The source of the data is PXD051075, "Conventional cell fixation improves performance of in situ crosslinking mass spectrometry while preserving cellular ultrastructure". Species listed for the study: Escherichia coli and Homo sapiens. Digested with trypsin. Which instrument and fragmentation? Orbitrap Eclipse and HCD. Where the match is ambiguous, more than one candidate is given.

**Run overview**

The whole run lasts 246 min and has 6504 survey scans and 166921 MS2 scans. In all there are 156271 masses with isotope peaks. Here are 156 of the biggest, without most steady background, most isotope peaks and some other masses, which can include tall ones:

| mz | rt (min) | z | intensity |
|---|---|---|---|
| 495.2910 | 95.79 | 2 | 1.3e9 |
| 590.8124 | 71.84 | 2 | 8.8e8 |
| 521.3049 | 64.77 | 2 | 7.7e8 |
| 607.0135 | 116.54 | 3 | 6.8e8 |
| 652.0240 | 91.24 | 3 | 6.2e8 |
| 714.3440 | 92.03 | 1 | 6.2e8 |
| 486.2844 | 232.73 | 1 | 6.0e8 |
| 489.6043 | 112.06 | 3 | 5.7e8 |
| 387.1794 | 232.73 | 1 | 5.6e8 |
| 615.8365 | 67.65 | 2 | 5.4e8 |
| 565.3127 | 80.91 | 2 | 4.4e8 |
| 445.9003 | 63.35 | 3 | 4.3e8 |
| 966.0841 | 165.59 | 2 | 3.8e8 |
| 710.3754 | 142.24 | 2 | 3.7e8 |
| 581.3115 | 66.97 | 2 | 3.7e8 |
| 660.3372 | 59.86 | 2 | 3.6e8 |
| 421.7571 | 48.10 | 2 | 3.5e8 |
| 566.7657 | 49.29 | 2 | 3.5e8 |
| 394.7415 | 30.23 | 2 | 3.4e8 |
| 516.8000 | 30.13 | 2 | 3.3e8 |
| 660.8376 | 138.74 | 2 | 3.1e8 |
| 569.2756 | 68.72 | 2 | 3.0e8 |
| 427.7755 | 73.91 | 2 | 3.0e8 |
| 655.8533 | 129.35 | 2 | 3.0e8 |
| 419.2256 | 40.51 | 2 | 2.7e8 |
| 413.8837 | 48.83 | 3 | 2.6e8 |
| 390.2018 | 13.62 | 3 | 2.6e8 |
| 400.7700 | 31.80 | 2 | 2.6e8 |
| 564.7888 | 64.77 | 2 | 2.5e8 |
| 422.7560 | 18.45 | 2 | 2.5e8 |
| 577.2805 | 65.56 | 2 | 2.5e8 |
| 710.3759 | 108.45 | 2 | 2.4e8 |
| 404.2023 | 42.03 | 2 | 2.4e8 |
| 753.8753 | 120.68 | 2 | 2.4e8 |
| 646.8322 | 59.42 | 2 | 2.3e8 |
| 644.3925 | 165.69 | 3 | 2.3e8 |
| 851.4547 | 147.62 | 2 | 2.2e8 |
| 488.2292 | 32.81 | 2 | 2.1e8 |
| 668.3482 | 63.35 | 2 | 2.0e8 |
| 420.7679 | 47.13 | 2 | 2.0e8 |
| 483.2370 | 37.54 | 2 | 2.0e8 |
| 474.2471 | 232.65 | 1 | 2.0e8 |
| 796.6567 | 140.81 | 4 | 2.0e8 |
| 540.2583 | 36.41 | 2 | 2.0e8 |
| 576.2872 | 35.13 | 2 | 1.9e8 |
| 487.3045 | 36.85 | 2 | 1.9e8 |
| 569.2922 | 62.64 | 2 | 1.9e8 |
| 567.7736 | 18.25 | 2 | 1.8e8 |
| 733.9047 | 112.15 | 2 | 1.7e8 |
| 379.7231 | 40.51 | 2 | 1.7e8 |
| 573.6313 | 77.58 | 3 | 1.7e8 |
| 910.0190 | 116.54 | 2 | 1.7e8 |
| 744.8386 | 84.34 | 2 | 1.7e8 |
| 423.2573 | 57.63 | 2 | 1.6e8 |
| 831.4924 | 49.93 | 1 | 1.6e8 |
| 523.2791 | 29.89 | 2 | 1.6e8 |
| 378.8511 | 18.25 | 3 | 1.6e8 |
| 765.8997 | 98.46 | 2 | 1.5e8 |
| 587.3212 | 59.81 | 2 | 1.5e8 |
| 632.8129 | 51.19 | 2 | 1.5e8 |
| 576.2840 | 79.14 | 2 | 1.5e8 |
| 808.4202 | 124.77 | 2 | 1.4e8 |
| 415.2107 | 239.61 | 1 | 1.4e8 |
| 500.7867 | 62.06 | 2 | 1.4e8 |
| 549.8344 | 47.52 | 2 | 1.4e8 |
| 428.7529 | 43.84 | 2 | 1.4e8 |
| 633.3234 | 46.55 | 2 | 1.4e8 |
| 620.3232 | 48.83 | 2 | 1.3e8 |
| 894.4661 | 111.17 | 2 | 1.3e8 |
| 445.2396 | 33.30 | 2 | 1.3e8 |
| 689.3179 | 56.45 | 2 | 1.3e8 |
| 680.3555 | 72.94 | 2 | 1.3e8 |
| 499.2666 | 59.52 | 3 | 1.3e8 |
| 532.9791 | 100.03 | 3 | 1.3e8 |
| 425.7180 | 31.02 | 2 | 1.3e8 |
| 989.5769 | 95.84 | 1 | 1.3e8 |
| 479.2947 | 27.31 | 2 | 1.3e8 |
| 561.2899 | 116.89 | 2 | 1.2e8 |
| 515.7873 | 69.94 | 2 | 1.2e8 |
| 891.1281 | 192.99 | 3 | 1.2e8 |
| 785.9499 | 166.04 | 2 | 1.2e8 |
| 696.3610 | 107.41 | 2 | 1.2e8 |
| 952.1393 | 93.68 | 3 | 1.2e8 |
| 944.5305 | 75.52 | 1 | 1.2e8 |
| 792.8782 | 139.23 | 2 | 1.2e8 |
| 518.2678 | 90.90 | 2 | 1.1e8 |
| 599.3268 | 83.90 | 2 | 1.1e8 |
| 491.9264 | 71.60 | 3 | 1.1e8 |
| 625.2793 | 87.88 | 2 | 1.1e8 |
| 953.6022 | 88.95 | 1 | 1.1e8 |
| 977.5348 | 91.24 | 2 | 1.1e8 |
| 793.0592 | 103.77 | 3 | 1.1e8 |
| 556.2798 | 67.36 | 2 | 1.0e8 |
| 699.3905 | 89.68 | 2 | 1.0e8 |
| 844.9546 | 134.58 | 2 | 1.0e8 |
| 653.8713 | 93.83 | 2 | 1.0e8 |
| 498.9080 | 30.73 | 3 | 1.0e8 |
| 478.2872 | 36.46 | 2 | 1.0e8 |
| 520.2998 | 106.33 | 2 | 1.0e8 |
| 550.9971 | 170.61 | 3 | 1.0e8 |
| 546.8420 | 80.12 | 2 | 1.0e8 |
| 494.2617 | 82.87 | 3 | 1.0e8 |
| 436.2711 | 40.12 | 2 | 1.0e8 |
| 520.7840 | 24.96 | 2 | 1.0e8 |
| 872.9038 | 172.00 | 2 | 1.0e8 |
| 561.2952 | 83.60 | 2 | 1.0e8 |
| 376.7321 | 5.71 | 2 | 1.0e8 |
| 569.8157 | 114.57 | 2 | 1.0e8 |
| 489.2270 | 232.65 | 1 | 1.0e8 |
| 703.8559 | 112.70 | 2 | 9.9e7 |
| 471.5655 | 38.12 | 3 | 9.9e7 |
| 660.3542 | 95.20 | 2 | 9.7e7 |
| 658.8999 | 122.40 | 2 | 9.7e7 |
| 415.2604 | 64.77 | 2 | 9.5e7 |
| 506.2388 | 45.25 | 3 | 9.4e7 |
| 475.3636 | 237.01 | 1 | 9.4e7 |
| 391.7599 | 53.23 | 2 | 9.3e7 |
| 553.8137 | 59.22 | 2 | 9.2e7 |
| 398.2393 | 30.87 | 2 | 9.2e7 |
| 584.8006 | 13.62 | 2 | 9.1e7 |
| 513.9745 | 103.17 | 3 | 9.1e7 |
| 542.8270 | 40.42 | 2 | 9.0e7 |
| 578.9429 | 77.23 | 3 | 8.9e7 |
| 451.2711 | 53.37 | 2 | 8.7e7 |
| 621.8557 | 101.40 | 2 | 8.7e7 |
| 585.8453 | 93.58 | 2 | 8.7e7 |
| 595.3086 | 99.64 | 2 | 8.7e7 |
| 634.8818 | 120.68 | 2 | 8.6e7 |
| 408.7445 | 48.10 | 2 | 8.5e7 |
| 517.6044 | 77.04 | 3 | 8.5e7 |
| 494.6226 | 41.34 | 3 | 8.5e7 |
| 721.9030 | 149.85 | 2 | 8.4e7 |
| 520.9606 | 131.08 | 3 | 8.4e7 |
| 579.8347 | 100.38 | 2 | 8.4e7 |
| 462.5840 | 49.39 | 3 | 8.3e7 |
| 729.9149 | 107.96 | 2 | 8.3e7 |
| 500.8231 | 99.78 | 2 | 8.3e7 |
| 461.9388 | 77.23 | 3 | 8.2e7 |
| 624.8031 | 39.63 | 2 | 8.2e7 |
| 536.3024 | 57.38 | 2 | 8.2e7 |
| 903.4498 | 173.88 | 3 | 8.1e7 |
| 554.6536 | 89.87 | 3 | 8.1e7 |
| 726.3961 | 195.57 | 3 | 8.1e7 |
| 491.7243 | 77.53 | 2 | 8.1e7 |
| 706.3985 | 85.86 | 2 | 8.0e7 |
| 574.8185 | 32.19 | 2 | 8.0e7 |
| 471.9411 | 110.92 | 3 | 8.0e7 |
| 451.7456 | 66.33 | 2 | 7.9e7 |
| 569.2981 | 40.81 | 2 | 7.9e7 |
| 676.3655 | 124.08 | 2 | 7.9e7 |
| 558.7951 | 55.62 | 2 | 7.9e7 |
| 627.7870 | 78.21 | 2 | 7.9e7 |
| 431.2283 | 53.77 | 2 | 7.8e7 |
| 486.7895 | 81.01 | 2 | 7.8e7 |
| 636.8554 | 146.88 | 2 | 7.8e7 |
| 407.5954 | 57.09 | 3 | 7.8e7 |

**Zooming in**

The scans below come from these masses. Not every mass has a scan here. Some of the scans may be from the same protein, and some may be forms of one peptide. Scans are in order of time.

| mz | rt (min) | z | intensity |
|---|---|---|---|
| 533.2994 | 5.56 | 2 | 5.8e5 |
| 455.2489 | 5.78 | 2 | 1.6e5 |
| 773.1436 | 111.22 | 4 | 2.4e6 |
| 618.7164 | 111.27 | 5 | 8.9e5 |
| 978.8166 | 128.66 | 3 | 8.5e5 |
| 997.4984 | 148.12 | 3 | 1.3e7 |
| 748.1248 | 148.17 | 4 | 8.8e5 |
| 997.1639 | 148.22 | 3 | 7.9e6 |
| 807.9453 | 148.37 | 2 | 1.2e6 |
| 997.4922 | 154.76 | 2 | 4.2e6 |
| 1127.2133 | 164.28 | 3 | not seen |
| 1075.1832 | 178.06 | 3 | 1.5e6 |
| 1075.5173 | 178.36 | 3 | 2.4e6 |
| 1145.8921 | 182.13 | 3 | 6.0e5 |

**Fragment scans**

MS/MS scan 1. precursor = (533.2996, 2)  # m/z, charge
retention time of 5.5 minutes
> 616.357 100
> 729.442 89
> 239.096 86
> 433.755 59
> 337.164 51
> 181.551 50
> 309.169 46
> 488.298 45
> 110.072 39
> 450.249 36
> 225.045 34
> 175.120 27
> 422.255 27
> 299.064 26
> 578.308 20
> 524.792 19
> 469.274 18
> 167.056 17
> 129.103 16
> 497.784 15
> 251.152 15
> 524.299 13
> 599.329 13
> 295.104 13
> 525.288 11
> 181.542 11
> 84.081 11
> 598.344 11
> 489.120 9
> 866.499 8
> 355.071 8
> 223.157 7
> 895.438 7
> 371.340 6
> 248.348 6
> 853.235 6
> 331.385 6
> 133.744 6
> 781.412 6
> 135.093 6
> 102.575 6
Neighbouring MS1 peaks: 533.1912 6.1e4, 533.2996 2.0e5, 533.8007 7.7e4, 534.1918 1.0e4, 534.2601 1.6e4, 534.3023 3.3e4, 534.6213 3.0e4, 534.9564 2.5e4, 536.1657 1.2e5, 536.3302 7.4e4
Sequence: AGAHLQGGAKR
Probability correct: 0.99
Annotation: 84.081 Imm-K-NH3, 110.072 Imm-H, 175.120 y1, 223.157 internal HL-CO, 251.152 internal HL, 309.169 a4, 337.164 b4, 422.255 a5, 433.755 y8^2, 450.249 b5, 469.274 y9^2, 488.298 y5, 497.784 y10^2, 524.299 precursor-H2O^2, 524.792 precursor-NH3^2, 578.308 b6, 599.329 y6-NH3, 616.357 y6, 729.442 y7, 866.499 y8

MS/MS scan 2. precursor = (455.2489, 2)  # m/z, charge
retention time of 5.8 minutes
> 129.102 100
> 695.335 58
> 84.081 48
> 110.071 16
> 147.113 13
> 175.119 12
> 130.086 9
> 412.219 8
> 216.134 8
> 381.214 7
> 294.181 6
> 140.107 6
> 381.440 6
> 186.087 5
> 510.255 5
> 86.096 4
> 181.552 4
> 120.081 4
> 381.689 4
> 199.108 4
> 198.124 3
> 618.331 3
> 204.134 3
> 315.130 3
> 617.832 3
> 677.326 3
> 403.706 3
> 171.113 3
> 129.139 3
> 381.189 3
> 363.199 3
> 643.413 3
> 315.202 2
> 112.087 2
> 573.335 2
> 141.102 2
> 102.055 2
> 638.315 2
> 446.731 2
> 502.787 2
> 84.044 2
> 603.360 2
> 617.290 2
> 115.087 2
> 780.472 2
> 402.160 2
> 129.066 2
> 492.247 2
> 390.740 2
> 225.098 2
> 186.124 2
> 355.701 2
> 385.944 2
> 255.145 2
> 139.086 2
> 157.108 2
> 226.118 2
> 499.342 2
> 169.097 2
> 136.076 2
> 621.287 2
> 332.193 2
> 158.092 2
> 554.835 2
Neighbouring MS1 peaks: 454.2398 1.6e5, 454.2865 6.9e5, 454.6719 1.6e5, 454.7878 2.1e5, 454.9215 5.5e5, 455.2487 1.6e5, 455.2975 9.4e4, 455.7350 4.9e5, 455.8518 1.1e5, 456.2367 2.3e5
Compared with scan 1, this peptide measures about 156.10 Da lighter. Moved by the same mass, divided by the ion's charge: scan 1's y5 to 332.193 (y4 here), y7 to 573.335 (y6 here), y8^2 to 355.701 (y7^2 here).
Sequence: AGAHLQGGAK
Probability correct: 0.90
Annotation: 84.044 Imm-Q-NH3, 84.081 Imm-K-NH3, 86.096 Imm-L/I, 110.071 Imm-H, 129.066 b2, 129.102 y1-H2O, 130.086 y1-NH3, 147.113 y1, 332.193 y4, 355.701 y7^2, 446.731 precursor-NH3^2, 573.335 y6
Apparently also in the isolation window: SKGQESFK, 2+, precursor 455.73. Ions: 216.134 b2, 294.181 y2, 381.214 y3, 510.255 y4, 617.290 b6, 638.315 y5, 695.335 y6

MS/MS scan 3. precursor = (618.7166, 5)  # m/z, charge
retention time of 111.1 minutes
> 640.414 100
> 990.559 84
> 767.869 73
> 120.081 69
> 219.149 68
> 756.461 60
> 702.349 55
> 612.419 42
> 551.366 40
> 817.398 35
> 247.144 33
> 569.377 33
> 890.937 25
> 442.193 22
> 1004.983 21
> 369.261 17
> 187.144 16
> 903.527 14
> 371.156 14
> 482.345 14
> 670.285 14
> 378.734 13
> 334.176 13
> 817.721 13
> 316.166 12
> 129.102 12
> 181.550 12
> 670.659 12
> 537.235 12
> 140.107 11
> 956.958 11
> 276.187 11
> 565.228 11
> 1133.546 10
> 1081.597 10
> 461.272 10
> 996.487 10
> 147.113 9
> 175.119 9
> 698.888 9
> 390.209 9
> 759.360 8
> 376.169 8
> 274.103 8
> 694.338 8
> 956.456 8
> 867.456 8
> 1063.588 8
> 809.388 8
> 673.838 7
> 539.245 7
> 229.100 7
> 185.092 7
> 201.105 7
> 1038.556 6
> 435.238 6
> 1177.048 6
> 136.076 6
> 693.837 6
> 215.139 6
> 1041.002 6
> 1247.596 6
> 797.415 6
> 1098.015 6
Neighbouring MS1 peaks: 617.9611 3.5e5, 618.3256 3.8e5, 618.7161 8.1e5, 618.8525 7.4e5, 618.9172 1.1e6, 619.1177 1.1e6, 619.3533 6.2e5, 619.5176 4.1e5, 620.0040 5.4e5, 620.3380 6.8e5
Sequence: RVIISAPSADAPMFVMGVNHEKYDNSLK
Probability correct: 0.99
Annotation: 120.081 b2-NH3^2, 129.102 y1-H2O, 136.076 Imm-Y, 147.113 y1, 185.092 internal PS, 201.105 internal PM-CO, 229.100 internal PM, 274.103 internal SAD, 276.187 b5-H2O^2, 369.261 b3, 371.156 internal PSAD, 376.169 internal PMF, 442.193 internal PSADA, 461.272 y4, 482.345 b4, 539.245 internal PSADAP, 551.366 b5-H2O, 569.377 b5, 612.419 a6, 640.414 b6, 673.838 y11^2, 693.837 y12-NH3^2, 694.338 y12-NH3^2 M+1, 702.349 y12^2, 759.360 y13-NH3^2, 767.869 y13^2, 817.398 y14^2, 867.456 y7, 890.937 y15^2, 956.456 y16^2, 956.958 y16^2 M+1, 1004.983 y17^2, 1063.588 b11-H2O, 1081.597 b11, 1098.015 y19^2, 1177.048 y21^2, 1247.596 y10
Apparently also in the isolation window: FVSFPTQVLAK, 2+, precursor 618.85. Ions: 247.144 b2, 334.176 b3, 756.461 y7, 903.527 y8, 990.559 y9

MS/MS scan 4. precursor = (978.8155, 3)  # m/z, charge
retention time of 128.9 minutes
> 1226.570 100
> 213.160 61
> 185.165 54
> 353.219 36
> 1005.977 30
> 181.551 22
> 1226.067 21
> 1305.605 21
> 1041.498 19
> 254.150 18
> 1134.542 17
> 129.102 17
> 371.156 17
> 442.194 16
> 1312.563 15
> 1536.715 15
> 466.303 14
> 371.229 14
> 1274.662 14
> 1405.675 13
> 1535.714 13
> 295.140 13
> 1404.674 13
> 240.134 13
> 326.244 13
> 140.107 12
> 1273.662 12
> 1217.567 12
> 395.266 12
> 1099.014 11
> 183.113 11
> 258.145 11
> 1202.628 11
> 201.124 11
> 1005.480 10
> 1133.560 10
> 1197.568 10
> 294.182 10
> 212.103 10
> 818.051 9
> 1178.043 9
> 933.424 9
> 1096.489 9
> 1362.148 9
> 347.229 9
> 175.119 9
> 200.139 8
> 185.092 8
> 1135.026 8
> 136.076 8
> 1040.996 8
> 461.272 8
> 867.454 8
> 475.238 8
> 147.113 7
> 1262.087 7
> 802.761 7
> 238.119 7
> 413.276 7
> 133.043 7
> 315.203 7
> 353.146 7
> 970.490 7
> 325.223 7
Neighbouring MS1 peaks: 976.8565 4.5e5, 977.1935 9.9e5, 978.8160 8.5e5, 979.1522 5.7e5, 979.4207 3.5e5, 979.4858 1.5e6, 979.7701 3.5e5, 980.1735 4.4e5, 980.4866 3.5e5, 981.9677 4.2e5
Relative to scan 3, the neutral mass is about 155.12 Da lighter. Recurring here: scan 3's y1, y4 and y7.
Sequence: VIISAPSADAPMFVMGVN(deam)HEKYDNSLK
Probability correct: 0.90
Annotation: 129.102 y1-H2O, 136.076 Imm-Y, 147.113 y1, 185.165 a2, 213.160 b2, 326.244 b3, 347.229 y3, 371.156 internal PSAD, 395.266 b4-H2O, 413.276 b4, 442.194 internal PSADA, 461.272 y4, 466.303 b5-H2O, 475.238 internal PMFV, 867.454 y7, 1005.480 y17^2, 1040.996 y18^2, 1041.498 y18^2 M+1, 1133.560 y9, 1217.567 y22-NH3^2, 1226.067 y22^2, 1404.674 y12, 1405.675 y12 M+1, 1535.714 y13, 1536.715 y13 M+1

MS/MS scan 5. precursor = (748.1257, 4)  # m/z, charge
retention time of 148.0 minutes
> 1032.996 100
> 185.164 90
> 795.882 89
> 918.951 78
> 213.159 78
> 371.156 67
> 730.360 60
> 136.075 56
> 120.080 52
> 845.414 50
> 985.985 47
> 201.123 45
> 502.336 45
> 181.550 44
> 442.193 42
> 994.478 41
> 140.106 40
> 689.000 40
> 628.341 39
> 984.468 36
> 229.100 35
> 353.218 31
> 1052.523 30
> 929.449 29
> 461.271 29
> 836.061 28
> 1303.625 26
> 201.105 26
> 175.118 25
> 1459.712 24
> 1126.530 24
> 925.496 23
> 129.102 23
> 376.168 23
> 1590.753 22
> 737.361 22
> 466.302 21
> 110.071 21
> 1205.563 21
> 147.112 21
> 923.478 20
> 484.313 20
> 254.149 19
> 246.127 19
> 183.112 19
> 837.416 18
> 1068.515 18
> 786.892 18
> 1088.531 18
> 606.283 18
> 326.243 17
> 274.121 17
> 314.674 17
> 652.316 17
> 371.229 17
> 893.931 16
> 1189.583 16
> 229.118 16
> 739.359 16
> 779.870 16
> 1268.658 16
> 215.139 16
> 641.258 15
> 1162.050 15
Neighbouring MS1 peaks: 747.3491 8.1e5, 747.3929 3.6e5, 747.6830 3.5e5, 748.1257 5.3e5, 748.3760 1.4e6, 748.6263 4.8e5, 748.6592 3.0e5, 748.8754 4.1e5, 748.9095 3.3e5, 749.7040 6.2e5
Against scan 4, this peptide measures about 55.05 Da heavier. Shared peaks include that scan's b2, b3, y1 and y4. Shifted by that mass, divided by the ion's charge: scan 4's y12 to 1459.712, y13 to 1590.753, y17^2 to 1032.996, y18^2 to 1068.515.
Sequence: VIISAPSADAPMFVMGVNHEK(prop)YDNSLK
Probability correct: 0.90
Annotation: 110.071 Imm-H, 120.080 Imm-F, 129.102 y1-H2O, 136.075 Imm-Y, 147.112 y1, 183.112 internal IS-H2O, 185.164 a2, 201.105 internal PM-CO, 201.123 internal IS, 213.159 b2, 229.100 internal PM, 326.243 b3, 371.156 internal PSAD, 376.168 internal PMF, 442.193 internal PSADA, 461.271 y4, 466.302 b5-H2O, 484.313 b5, 652.316 y10^2, 689.000 y17^3, 730.360 y12^2, 739.359 y6, 795.882 y13^2, 836.061 y22^3, 845.414 y14^2, 918.951 y15^2, 923.478 y7, 925.496 b10, 984.468 y16^2, 1032.996 y17^2, 1052.523 y8, 1068.515 y18^2, 1189.583 y9, 1303.625 y10, 1459.712 y12, 1590.753 y13

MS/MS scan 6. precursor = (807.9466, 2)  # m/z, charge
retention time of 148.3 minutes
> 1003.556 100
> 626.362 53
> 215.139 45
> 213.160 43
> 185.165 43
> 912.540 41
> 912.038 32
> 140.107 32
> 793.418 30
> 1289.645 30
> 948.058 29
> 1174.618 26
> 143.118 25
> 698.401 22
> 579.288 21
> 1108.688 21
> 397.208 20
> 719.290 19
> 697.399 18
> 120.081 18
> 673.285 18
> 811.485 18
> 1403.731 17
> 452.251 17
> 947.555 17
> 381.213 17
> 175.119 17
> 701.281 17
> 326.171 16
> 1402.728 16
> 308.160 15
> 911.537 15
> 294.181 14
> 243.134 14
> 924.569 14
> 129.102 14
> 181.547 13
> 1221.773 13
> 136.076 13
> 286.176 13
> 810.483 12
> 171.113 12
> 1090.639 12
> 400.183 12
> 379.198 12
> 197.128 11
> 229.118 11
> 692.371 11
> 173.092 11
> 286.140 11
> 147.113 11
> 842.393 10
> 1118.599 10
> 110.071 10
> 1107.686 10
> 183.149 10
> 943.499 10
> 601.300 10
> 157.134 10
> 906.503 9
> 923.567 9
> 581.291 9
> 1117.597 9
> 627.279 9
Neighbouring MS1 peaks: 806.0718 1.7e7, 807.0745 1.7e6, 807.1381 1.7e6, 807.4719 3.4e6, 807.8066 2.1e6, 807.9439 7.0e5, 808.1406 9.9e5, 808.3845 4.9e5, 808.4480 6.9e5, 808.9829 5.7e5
Sequence: LVIN(deam)GNPITIFQER
Probability correct: 0.99
Annotation: 120.081 Imm-F, 175.119 y1, 185.165 a2, 213.160 b2, 286.140 internal IN(deam)G, 400.183 internal IN(deam)GN, 579.288 y4, 692.371 y5, 793.418 y6, 906.503 y7, 1003.556 y8, 1117.597 y9, 1118.599 y9 M+1, 1174.618 y10, 1289.645 y11, 1402.728 y12, 1403.731 y12 M+1

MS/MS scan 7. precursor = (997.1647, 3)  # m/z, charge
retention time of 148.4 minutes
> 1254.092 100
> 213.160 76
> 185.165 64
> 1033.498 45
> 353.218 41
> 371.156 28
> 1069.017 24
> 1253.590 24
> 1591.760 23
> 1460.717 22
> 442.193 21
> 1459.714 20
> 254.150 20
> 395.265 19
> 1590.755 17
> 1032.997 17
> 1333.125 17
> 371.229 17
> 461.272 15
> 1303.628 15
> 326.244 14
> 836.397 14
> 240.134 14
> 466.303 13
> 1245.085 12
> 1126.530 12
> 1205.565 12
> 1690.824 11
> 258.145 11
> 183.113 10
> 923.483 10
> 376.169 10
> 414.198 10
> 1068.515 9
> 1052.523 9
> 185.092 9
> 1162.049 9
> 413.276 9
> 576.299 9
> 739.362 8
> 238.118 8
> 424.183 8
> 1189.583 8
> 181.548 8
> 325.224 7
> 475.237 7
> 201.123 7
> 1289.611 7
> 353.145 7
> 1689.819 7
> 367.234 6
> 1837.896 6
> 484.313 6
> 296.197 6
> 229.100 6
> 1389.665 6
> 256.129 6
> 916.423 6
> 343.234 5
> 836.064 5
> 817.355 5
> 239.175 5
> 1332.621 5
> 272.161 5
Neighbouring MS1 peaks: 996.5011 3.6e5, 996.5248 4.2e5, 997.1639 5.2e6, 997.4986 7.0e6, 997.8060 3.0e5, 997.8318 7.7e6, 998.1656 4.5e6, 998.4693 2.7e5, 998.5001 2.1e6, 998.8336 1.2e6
The same neutral mass as scan 5, in a different charge state and at about the same time. Shared peaks include that scan's y7, y8, y9, y10, y12, y13, y17^2 and y18^2.
Sequence: VIISAPSADAPMFVMGVNHEK(prop)YDNSLK
Probability correct: 0.90
Annotation: 183.113 internal IS-H2O, 185.092 internal PS, 185.165 a2, 201.123 internal IS, 213.160 b2, 229.100 internal PM, 238.118 internal SAP-H2O, 254.150 internal ISA-H2O, 256.129 internal SAP, 272.161 internal ISA, 326.244 b3, 371.156 internal PSAD, 376.169 internal PMF, 395.265 b4-H2O, 413.276 b4, 442.193 internal PSADA, 461.272 y4, 466.303 b5-H2O, 475.237 internal PMFV, 484.313 b5, 576.299 y5, 739.362 y6, 923.483 y7, 1032.997 y17^2, 1052.523 y8, 1068.515 y18^2, 1189.583 y9, 1245.085 y22-NH3^2, 1253.590 y22^2, 1303.628 y10, 1332.621 y24^2, 1459.714 y12, 1460.717 y12 M+1, 1590.755 y13, 1591.760 y13 M+1, 1689.819 y14, 1690.824 y14 M+1

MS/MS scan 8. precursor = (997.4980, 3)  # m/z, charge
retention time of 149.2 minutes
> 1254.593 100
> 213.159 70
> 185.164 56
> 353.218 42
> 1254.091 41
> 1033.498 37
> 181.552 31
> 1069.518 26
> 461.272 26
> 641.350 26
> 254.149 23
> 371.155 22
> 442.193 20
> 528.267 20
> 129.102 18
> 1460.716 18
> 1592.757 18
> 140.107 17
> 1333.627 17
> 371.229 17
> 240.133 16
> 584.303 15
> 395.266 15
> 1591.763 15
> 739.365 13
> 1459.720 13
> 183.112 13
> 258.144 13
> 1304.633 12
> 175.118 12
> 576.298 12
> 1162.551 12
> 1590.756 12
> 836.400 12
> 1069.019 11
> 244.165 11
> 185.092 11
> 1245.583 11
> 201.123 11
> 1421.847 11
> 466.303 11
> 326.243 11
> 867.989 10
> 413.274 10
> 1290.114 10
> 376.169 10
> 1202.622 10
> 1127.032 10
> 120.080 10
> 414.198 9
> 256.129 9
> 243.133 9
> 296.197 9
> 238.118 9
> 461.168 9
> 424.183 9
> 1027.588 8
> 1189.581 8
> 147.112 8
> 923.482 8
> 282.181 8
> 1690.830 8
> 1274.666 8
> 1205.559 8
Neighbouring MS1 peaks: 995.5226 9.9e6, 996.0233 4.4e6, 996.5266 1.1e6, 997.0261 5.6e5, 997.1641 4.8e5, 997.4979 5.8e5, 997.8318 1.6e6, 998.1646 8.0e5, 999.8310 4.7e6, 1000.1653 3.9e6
Compared with scan 5, this peptide measures about 1.00 Da heavier. Recurring here: that scan's b2, b3, y1, y4 and y6. Shifted by that mass, divided by the ion's charge: scan 5's y10 to 1304.633, y12 to 1460.716, y13 to 1591.763, y17^2 to 1033.498, y18^2 to 1069.019.
Sequence: VIISAPSADAPMFVMGVNHEK(cam)YDNSLK
Probability correct: 0.55
Other contenders: VIISAPSADAPMFVMGVNH(cam)EKYDNSLK [0.15]
The site of the modification is ambiguous.
Annotation (top candidate): 120.080 Imm-F, 129.102 y1-H2O, 147.112 y1, 185.164 a2, 213.159 b2, 238.118 internal SAP-H2O, 256.129 internal SAP, 326.243 b3, 371.155 internal PSAD, 376.169 internal PMF, 395.266 b4-H2O, 413.274 b4, 442.193 internal PSADA, 461.272 y4, 466.303 b5-H2O, 576.298 y5, 739.365 y6, 1033.498 y17^2, 1069.019 y18^2, 1069.518 y18^2 M+1, 1205.559 y21^2, 1245.583 y22-NH3^2, 1254.091 y22^2, 1254.593 y22^2 M+1, 1304.633 y10, 1460.716 y12, 1591.763 y13, 1592.757 y13 M+1, 1690.830 y14

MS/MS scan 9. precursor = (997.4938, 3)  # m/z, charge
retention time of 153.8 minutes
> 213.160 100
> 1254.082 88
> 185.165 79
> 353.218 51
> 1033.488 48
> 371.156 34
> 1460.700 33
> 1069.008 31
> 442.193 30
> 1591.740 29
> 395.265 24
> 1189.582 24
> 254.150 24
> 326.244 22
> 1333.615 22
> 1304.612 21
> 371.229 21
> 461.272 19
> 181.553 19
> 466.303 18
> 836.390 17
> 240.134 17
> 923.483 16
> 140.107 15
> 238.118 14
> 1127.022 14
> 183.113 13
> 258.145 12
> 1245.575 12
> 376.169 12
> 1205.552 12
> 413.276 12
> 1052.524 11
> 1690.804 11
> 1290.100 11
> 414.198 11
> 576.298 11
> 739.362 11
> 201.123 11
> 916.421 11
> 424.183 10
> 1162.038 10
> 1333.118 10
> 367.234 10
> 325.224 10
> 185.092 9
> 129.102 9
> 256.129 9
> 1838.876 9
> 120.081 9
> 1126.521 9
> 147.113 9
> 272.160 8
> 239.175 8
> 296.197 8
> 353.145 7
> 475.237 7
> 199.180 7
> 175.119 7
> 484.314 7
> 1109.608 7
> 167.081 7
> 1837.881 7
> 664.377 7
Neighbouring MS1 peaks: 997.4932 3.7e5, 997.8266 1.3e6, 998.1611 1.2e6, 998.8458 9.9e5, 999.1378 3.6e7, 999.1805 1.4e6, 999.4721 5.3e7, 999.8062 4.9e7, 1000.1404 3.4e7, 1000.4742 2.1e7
Against scan 5, the neutral mass is about 0.99 Da heavier. Recurring here: that scan's b2, b3, b5, y1, y4 and y6. Shifted by that mass, divided by the ion's charge: that scan's y10 to 1304.612, y12 to 1460.700, y13 to 1591.740, y17^2 to 1033.488, y18^2 to 1069.008.
Sequence: VIISAPSADAPMFVMGVNHEK(cam)YDNSLK
Probability correct: 0.55
Other contenders: VIISAPSADAPMFVMGVNH(cam)EKYDNSLK [0.15]
The site of the modification is ambiguous.
Annotation (top candidate): 120.081 Imm-F, 129.102 y1-H2O, 147.113 y1, 167.081 internal PS-H2O, 183.113 internal IS-H2O, 185.092 internal PS, 185.165 a2, 201.123 internal IS, 213.160 b2, 238.118 internal SAP-H2O, 254.150 internal ISA-H2O, 256.129 internal SAP, 272.160 internal ISA, 326.244 b3, 371.156 internal PSAD, 376.169 internal PMF, 395.265 b4-H2O, 413.276 b4, 442.193 internal PSADA, 461.272 y4, 466.303 b5-H2O, 475.237 internal PMFV, 484.314 b5, 576.298 y5, 739.362 y6, 1033.488 y17^2, 1069.008 y18^2, 1126.521 y19^2, 1127.022 y19^2 M+1, 1162.038 y20^2, 1205.552 y21^2, 1245.575 y22-NH3^2, 1254.082 y22^2, 1304.612 y10, 1333.118 y24^2, 1333.615 y24^2 M+1, 1460.700 y12, 1591.740 y13, 1690.804 y14, 1837.881 y15, 1838.876 y15 M+1

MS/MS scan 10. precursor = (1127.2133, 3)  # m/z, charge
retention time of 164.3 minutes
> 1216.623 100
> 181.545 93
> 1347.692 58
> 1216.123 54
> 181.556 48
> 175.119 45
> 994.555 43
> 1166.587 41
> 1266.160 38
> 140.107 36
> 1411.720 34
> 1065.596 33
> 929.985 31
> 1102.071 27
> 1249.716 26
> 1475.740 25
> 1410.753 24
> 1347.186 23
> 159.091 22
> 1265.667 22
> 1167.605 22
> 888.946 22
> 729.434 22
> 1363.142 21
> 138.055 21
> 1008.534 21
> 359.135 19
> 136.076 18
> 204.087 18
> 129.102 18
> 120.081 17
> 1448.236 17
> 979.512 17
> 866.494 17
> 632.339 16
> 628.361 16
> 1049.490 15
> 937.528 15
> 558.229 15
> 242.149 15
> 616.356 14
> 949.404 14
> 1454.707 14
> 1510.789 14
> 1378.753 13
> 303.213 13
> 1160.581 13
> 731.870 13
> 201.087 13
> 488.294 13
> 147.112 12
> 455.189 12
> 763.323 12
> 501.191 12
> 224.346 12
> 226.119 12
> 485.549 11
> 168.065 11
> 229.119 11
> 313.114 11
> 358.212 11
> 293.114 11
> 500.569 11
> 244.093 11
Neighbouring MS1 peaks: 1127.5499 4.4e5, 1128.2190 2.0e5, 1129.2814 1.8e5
Against scan 1, this peptide measures about 2314.03 Da heavier. Recurring here: that scan's y1, y5, y6, y7 and y8.
Sequence: WGDAGAEYVVESTGVFTTMEK(prop)AGAHLQGGAKR
Probability correct: 0.90
Annotation: 120.081 Imm-F, 136.076 Imm-Y, 159.091 Imm-W, 175.119 y1, 201.087 internal AE, 229.119 internal VE, 242.149 internal LQ, 244.093 internal GDA, 293.114 internal EY, 303.213 y2, 359.135 b3, 488.294 y5, 558.229 b6, 616.356 y6, 729.434 y7, 866.494 y8, 929.985 y17^2, 937.528 y9, 949.404 b9, 979.512 y18^2, 994.555 y10, 1065.596 y11, 1102.071 y21^2, 1166.587 y22^2, 1216.123 y23^2, 1216.623 y23^2 M+1, 1249.716 y12, 1265.667 y24^2, 1266.160 y24^2 M+1, 1347.186 y25^2, 1347.692 y25^2 M+1, 1378.753 y13, 1411.720 y26^2, 1475.740 y28^2

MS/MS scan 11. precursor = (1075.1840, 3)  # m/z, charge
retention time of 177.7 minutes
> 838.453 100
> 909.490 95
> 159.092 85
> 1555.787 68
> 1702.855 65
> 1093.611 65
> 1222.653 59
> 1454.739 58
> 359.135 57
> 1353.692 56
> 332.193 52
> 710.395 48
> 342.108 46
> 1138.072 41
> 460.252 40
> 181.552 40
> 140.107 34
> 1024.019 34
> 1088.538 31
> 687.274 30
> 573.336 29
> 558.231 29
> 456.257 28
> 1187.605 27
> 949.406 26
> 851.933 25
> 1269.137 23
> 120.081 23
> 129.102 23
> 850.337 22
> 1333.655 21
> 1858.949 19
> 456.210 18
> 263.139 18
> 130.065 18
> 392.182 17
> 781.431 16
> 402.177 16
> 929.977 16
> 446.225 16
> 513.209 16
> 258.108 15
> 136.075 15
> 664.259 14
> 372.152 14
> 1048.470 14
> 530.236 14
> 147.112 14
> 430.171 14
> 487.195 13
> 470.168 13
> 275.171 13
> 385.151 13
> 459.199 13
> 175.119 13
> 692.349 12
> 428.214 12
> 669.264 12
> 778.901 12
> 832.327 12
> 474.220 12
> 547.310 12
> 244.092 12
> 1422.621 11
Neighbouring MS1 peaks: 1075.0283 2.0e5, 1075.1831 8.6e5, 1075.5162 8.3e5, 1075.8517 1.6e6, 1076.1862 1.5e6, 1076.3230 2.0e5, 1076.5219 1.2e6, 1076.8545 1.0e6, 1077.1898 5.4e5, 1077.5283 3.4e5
Against scan 10, the neutral mass is about 156.09 Da lighter. Shared peaks include scan 10's b3, b6 and b9. Shifted by that mass: that scan's y7 to 573.336 (y6 here), y8 to 710.395 (y7 here), y9 to 781.431 (y8 here), y10 to 838.453 (y9 here), y11 to 909.490 (y10 here).
Sequence: WGDAGAEYVVESTGVFTTMEK(prop)AGAHLQGGAK
Probability correct: 0.90
Annotation: 120.081 Imm-F, 129.102 y1-H2O, 136.075 Imm-Y, 147.112 y1, 159.092 Imm-W, 244.092 internal GDA, 258.108 internal GAE, 263.139 internal YV, 275.171 y3, 332.193 y4, 359.135 b3, 392.182 internal EYV, 402.177 a4, 430.171 b4, 459.199 a5, 460.252 y5, 487.195 b5, 530.236 a6, 547.310 y11^2, 558.231 b6, 573.336 y6, 669.264 b7-H2O, 687.274 b7, 710.395 y7, 781.431 y8, 832.327 b8-H2O, 838.453 y9, 850.337 b8, 851.933 y16^2, 909.490 y10, 929.977 y18^2, 949.406 b9, 1024.019 y20^2, 1048.470 b10, 1088.538 y21^2, 1093.611 y11, 1138.072 y22^2, 1187.605 y23^2, 1222.653 y12, 1269.137 y24^2, 1333.655 y25^2, 1353.692 y13, 1422.621 b14, 1454.739 y14, 1555.787 y15, 1702.855 y16, 1858.949 y18

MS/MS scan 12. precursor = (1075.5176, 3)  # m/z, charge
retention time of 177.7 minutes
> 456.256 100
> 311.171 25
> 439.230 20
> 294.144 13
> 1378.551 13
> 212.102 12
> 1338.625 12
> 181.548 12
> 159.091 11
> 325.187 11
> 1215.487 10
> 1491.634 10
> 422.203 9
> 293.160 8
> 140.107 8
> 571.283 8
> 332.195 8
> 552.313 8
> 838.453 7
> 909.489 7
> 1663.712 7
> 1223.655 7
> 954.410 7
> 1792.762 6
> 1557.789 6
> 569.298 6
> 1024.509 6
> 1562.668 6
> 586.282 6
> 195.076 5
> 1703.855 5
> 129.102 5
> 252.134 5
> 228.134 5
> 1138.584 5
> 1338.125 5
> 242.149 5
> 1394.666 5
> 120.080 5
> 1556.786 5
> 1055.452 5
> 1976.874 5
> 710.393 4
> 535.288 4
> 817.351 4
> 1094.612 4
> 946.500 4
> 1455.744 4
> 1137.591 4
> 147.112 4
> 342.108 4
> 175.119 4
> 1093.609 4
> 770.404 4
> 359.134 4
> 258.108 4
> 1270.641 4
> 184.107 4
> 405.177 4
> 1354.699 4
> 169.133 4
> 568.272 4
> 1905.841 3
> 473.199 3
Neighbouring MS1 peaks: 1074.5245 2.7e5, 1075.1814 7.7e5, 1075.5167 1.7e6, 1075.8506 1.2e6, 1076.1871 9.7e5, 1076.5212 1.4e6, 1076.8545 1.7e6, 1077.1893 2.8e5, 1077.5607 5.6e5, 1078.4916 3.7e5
Sequence: WGDAGAEYVVESTGVFTTMEK(cam)AGAHLQGGAK
Probability correct: 0.40
Annotation: 120.080 Imm-F, 129.102 y1-H2O, 147.112 y1, 159.091 Imm-W, 332.195 y4, 359.134 b3, 710.393 y7, 838.453 y9, 909.489 y10, 1024.509 y20^2, 1094.612 y11, 1138.584 y22^2, 1223.655 y12, 1354.699 y13, 1455.744 y14, 1556.786 y15, 1557.789 y15 M+1, 1703.855 y16

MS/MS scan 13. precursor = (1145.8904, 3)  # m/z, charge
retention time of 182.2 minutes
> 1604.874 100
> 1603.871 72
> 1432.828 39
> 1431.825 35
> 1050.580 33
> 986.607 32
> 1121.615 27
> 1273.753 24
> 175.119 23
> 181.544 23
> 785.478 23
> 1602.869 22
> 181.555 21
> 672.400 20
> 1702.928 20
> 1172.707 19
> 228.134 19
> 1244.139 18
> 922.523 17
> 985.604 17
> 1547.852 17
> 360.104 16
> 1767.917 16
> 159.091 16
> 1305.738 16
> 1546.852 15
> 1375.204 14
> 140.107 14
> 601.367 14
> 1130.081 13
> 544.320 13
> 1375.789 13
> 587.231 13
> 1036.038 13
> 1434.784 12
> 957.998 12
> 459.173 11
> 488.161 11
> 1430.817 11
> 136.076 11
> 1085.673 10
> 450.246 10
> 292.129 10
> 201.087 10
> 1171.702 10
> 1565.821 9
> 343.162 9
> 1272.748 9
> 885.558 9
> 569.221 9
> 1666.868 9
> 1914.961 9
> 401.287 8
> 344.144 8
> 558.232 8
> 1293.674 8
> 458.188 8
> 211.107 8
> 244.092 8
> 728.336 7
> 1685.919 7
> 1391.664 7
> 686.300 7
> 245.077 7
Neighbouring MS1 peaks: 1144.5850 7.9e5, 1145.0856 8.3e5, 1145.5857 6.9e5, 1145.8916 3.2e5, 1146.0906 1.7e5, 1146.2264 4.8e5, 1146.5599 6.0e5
Relative to scan 10, the neutral mass is about 56.03 Da heavier. Shared peaks include scan 10's b6 and y1. Moved by the same mass: that scan's y5 to 544.320, y8 to 922.523, y10 to 1050.580, y11 to 1121.615, y12 to 1305.738.
Sequence: WGDAGAEYVVESTGVFTTMEK(prop)AGAHLQGGAK(prop)R
Probability correct: 0.90
Annotation: 136.076 Imm-Y, 159.091 Imm-W, 175.119 y1, 244.092 internal GDA, 450.246 internal AHLQ, 544.320 y5, 558.232 b6, 922.523 y8, 957.998 y17^2, 1036.038 y19^2, 1050.580 y10, 1121.615 y11, 1130.081 y21^2, 1244.139 y23^2, 1293.674 y24^2, 1305.738 y12, 1375.204 y25^2, 1434.784 y13, 1565.821 y14, 1666.868 y15, 1767.917 y16

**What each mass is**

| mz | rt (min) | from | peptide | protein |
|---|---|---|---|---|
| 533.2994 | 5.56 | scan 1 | AGAHLQGGAKR | GAPDH |
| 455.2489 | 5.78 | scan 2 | AGAHLQGGAK | GAPDH |
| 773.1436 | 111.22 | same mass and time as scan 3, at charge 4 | RVIISAPSADAPMFVMGVNHEKYDNSLK | GAPDH |
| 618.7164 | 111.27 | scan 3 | RVIISAPSADAPMFVMGVNHEKYDNSLK | GAPDH |
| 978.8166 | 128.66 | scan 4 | VIISAPSADAPMFVMGVN(deam)HEKYDNSLK | GAPDH |
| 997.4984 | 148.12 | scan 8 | VIISAPSADAPMFVMGVNHEK(cam)YDNSLK (uncertain) | GAPDH, if the peptide is right |
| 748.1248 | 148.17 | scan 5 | VIISAPSADAPMFVMGVNHEK(prop)YDNSLK | GAPDH |
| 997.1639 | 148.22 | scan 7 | VIISAPSADAPMFVMGVNHEK(prop)YDNSLK | GAPDH |
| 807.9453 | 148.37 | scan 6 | LVIN(deam)GNPITIFQER | GAPDH |
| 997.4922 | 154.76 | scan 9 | VIISAPSADAPMFVMGVNHEK(cam)YDNSLK (uncertain) | GAPDH, if the peptide is right |
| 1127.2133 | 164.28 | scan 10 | WGDAGAEYVVESTGVFTTMEK(prop)AGAHLQGGAKR | GAPDH |
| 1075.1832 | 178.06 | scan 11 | WGDAGAEYVVESTGVFTTMEK(prop)AGAHLQGGAK | GAPDH |
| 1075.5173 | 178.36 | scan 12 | WGDAGAEYVVESTGVFTTMEK(cam)AGAHLQGGAK (only a guess) | GAPDH, if the peptide is right |
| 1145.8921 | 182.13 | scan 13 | WGDAGAEYVVESTGVFTTMEK(prop)AGAHLQGGAK(prop)R | GAPDH |

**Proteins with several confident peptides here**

- Scans 1, 2, 3, 4, 5, 6, 7, 10, 11 and 13: 7 peptides of Glyceraldehyde-3-phosphate dehydrogenase (GAPDH, P04406). These scans cover residues 67-80 and 87-145 of its 335 residues. Scans 8, 9 and 12 may belong here too.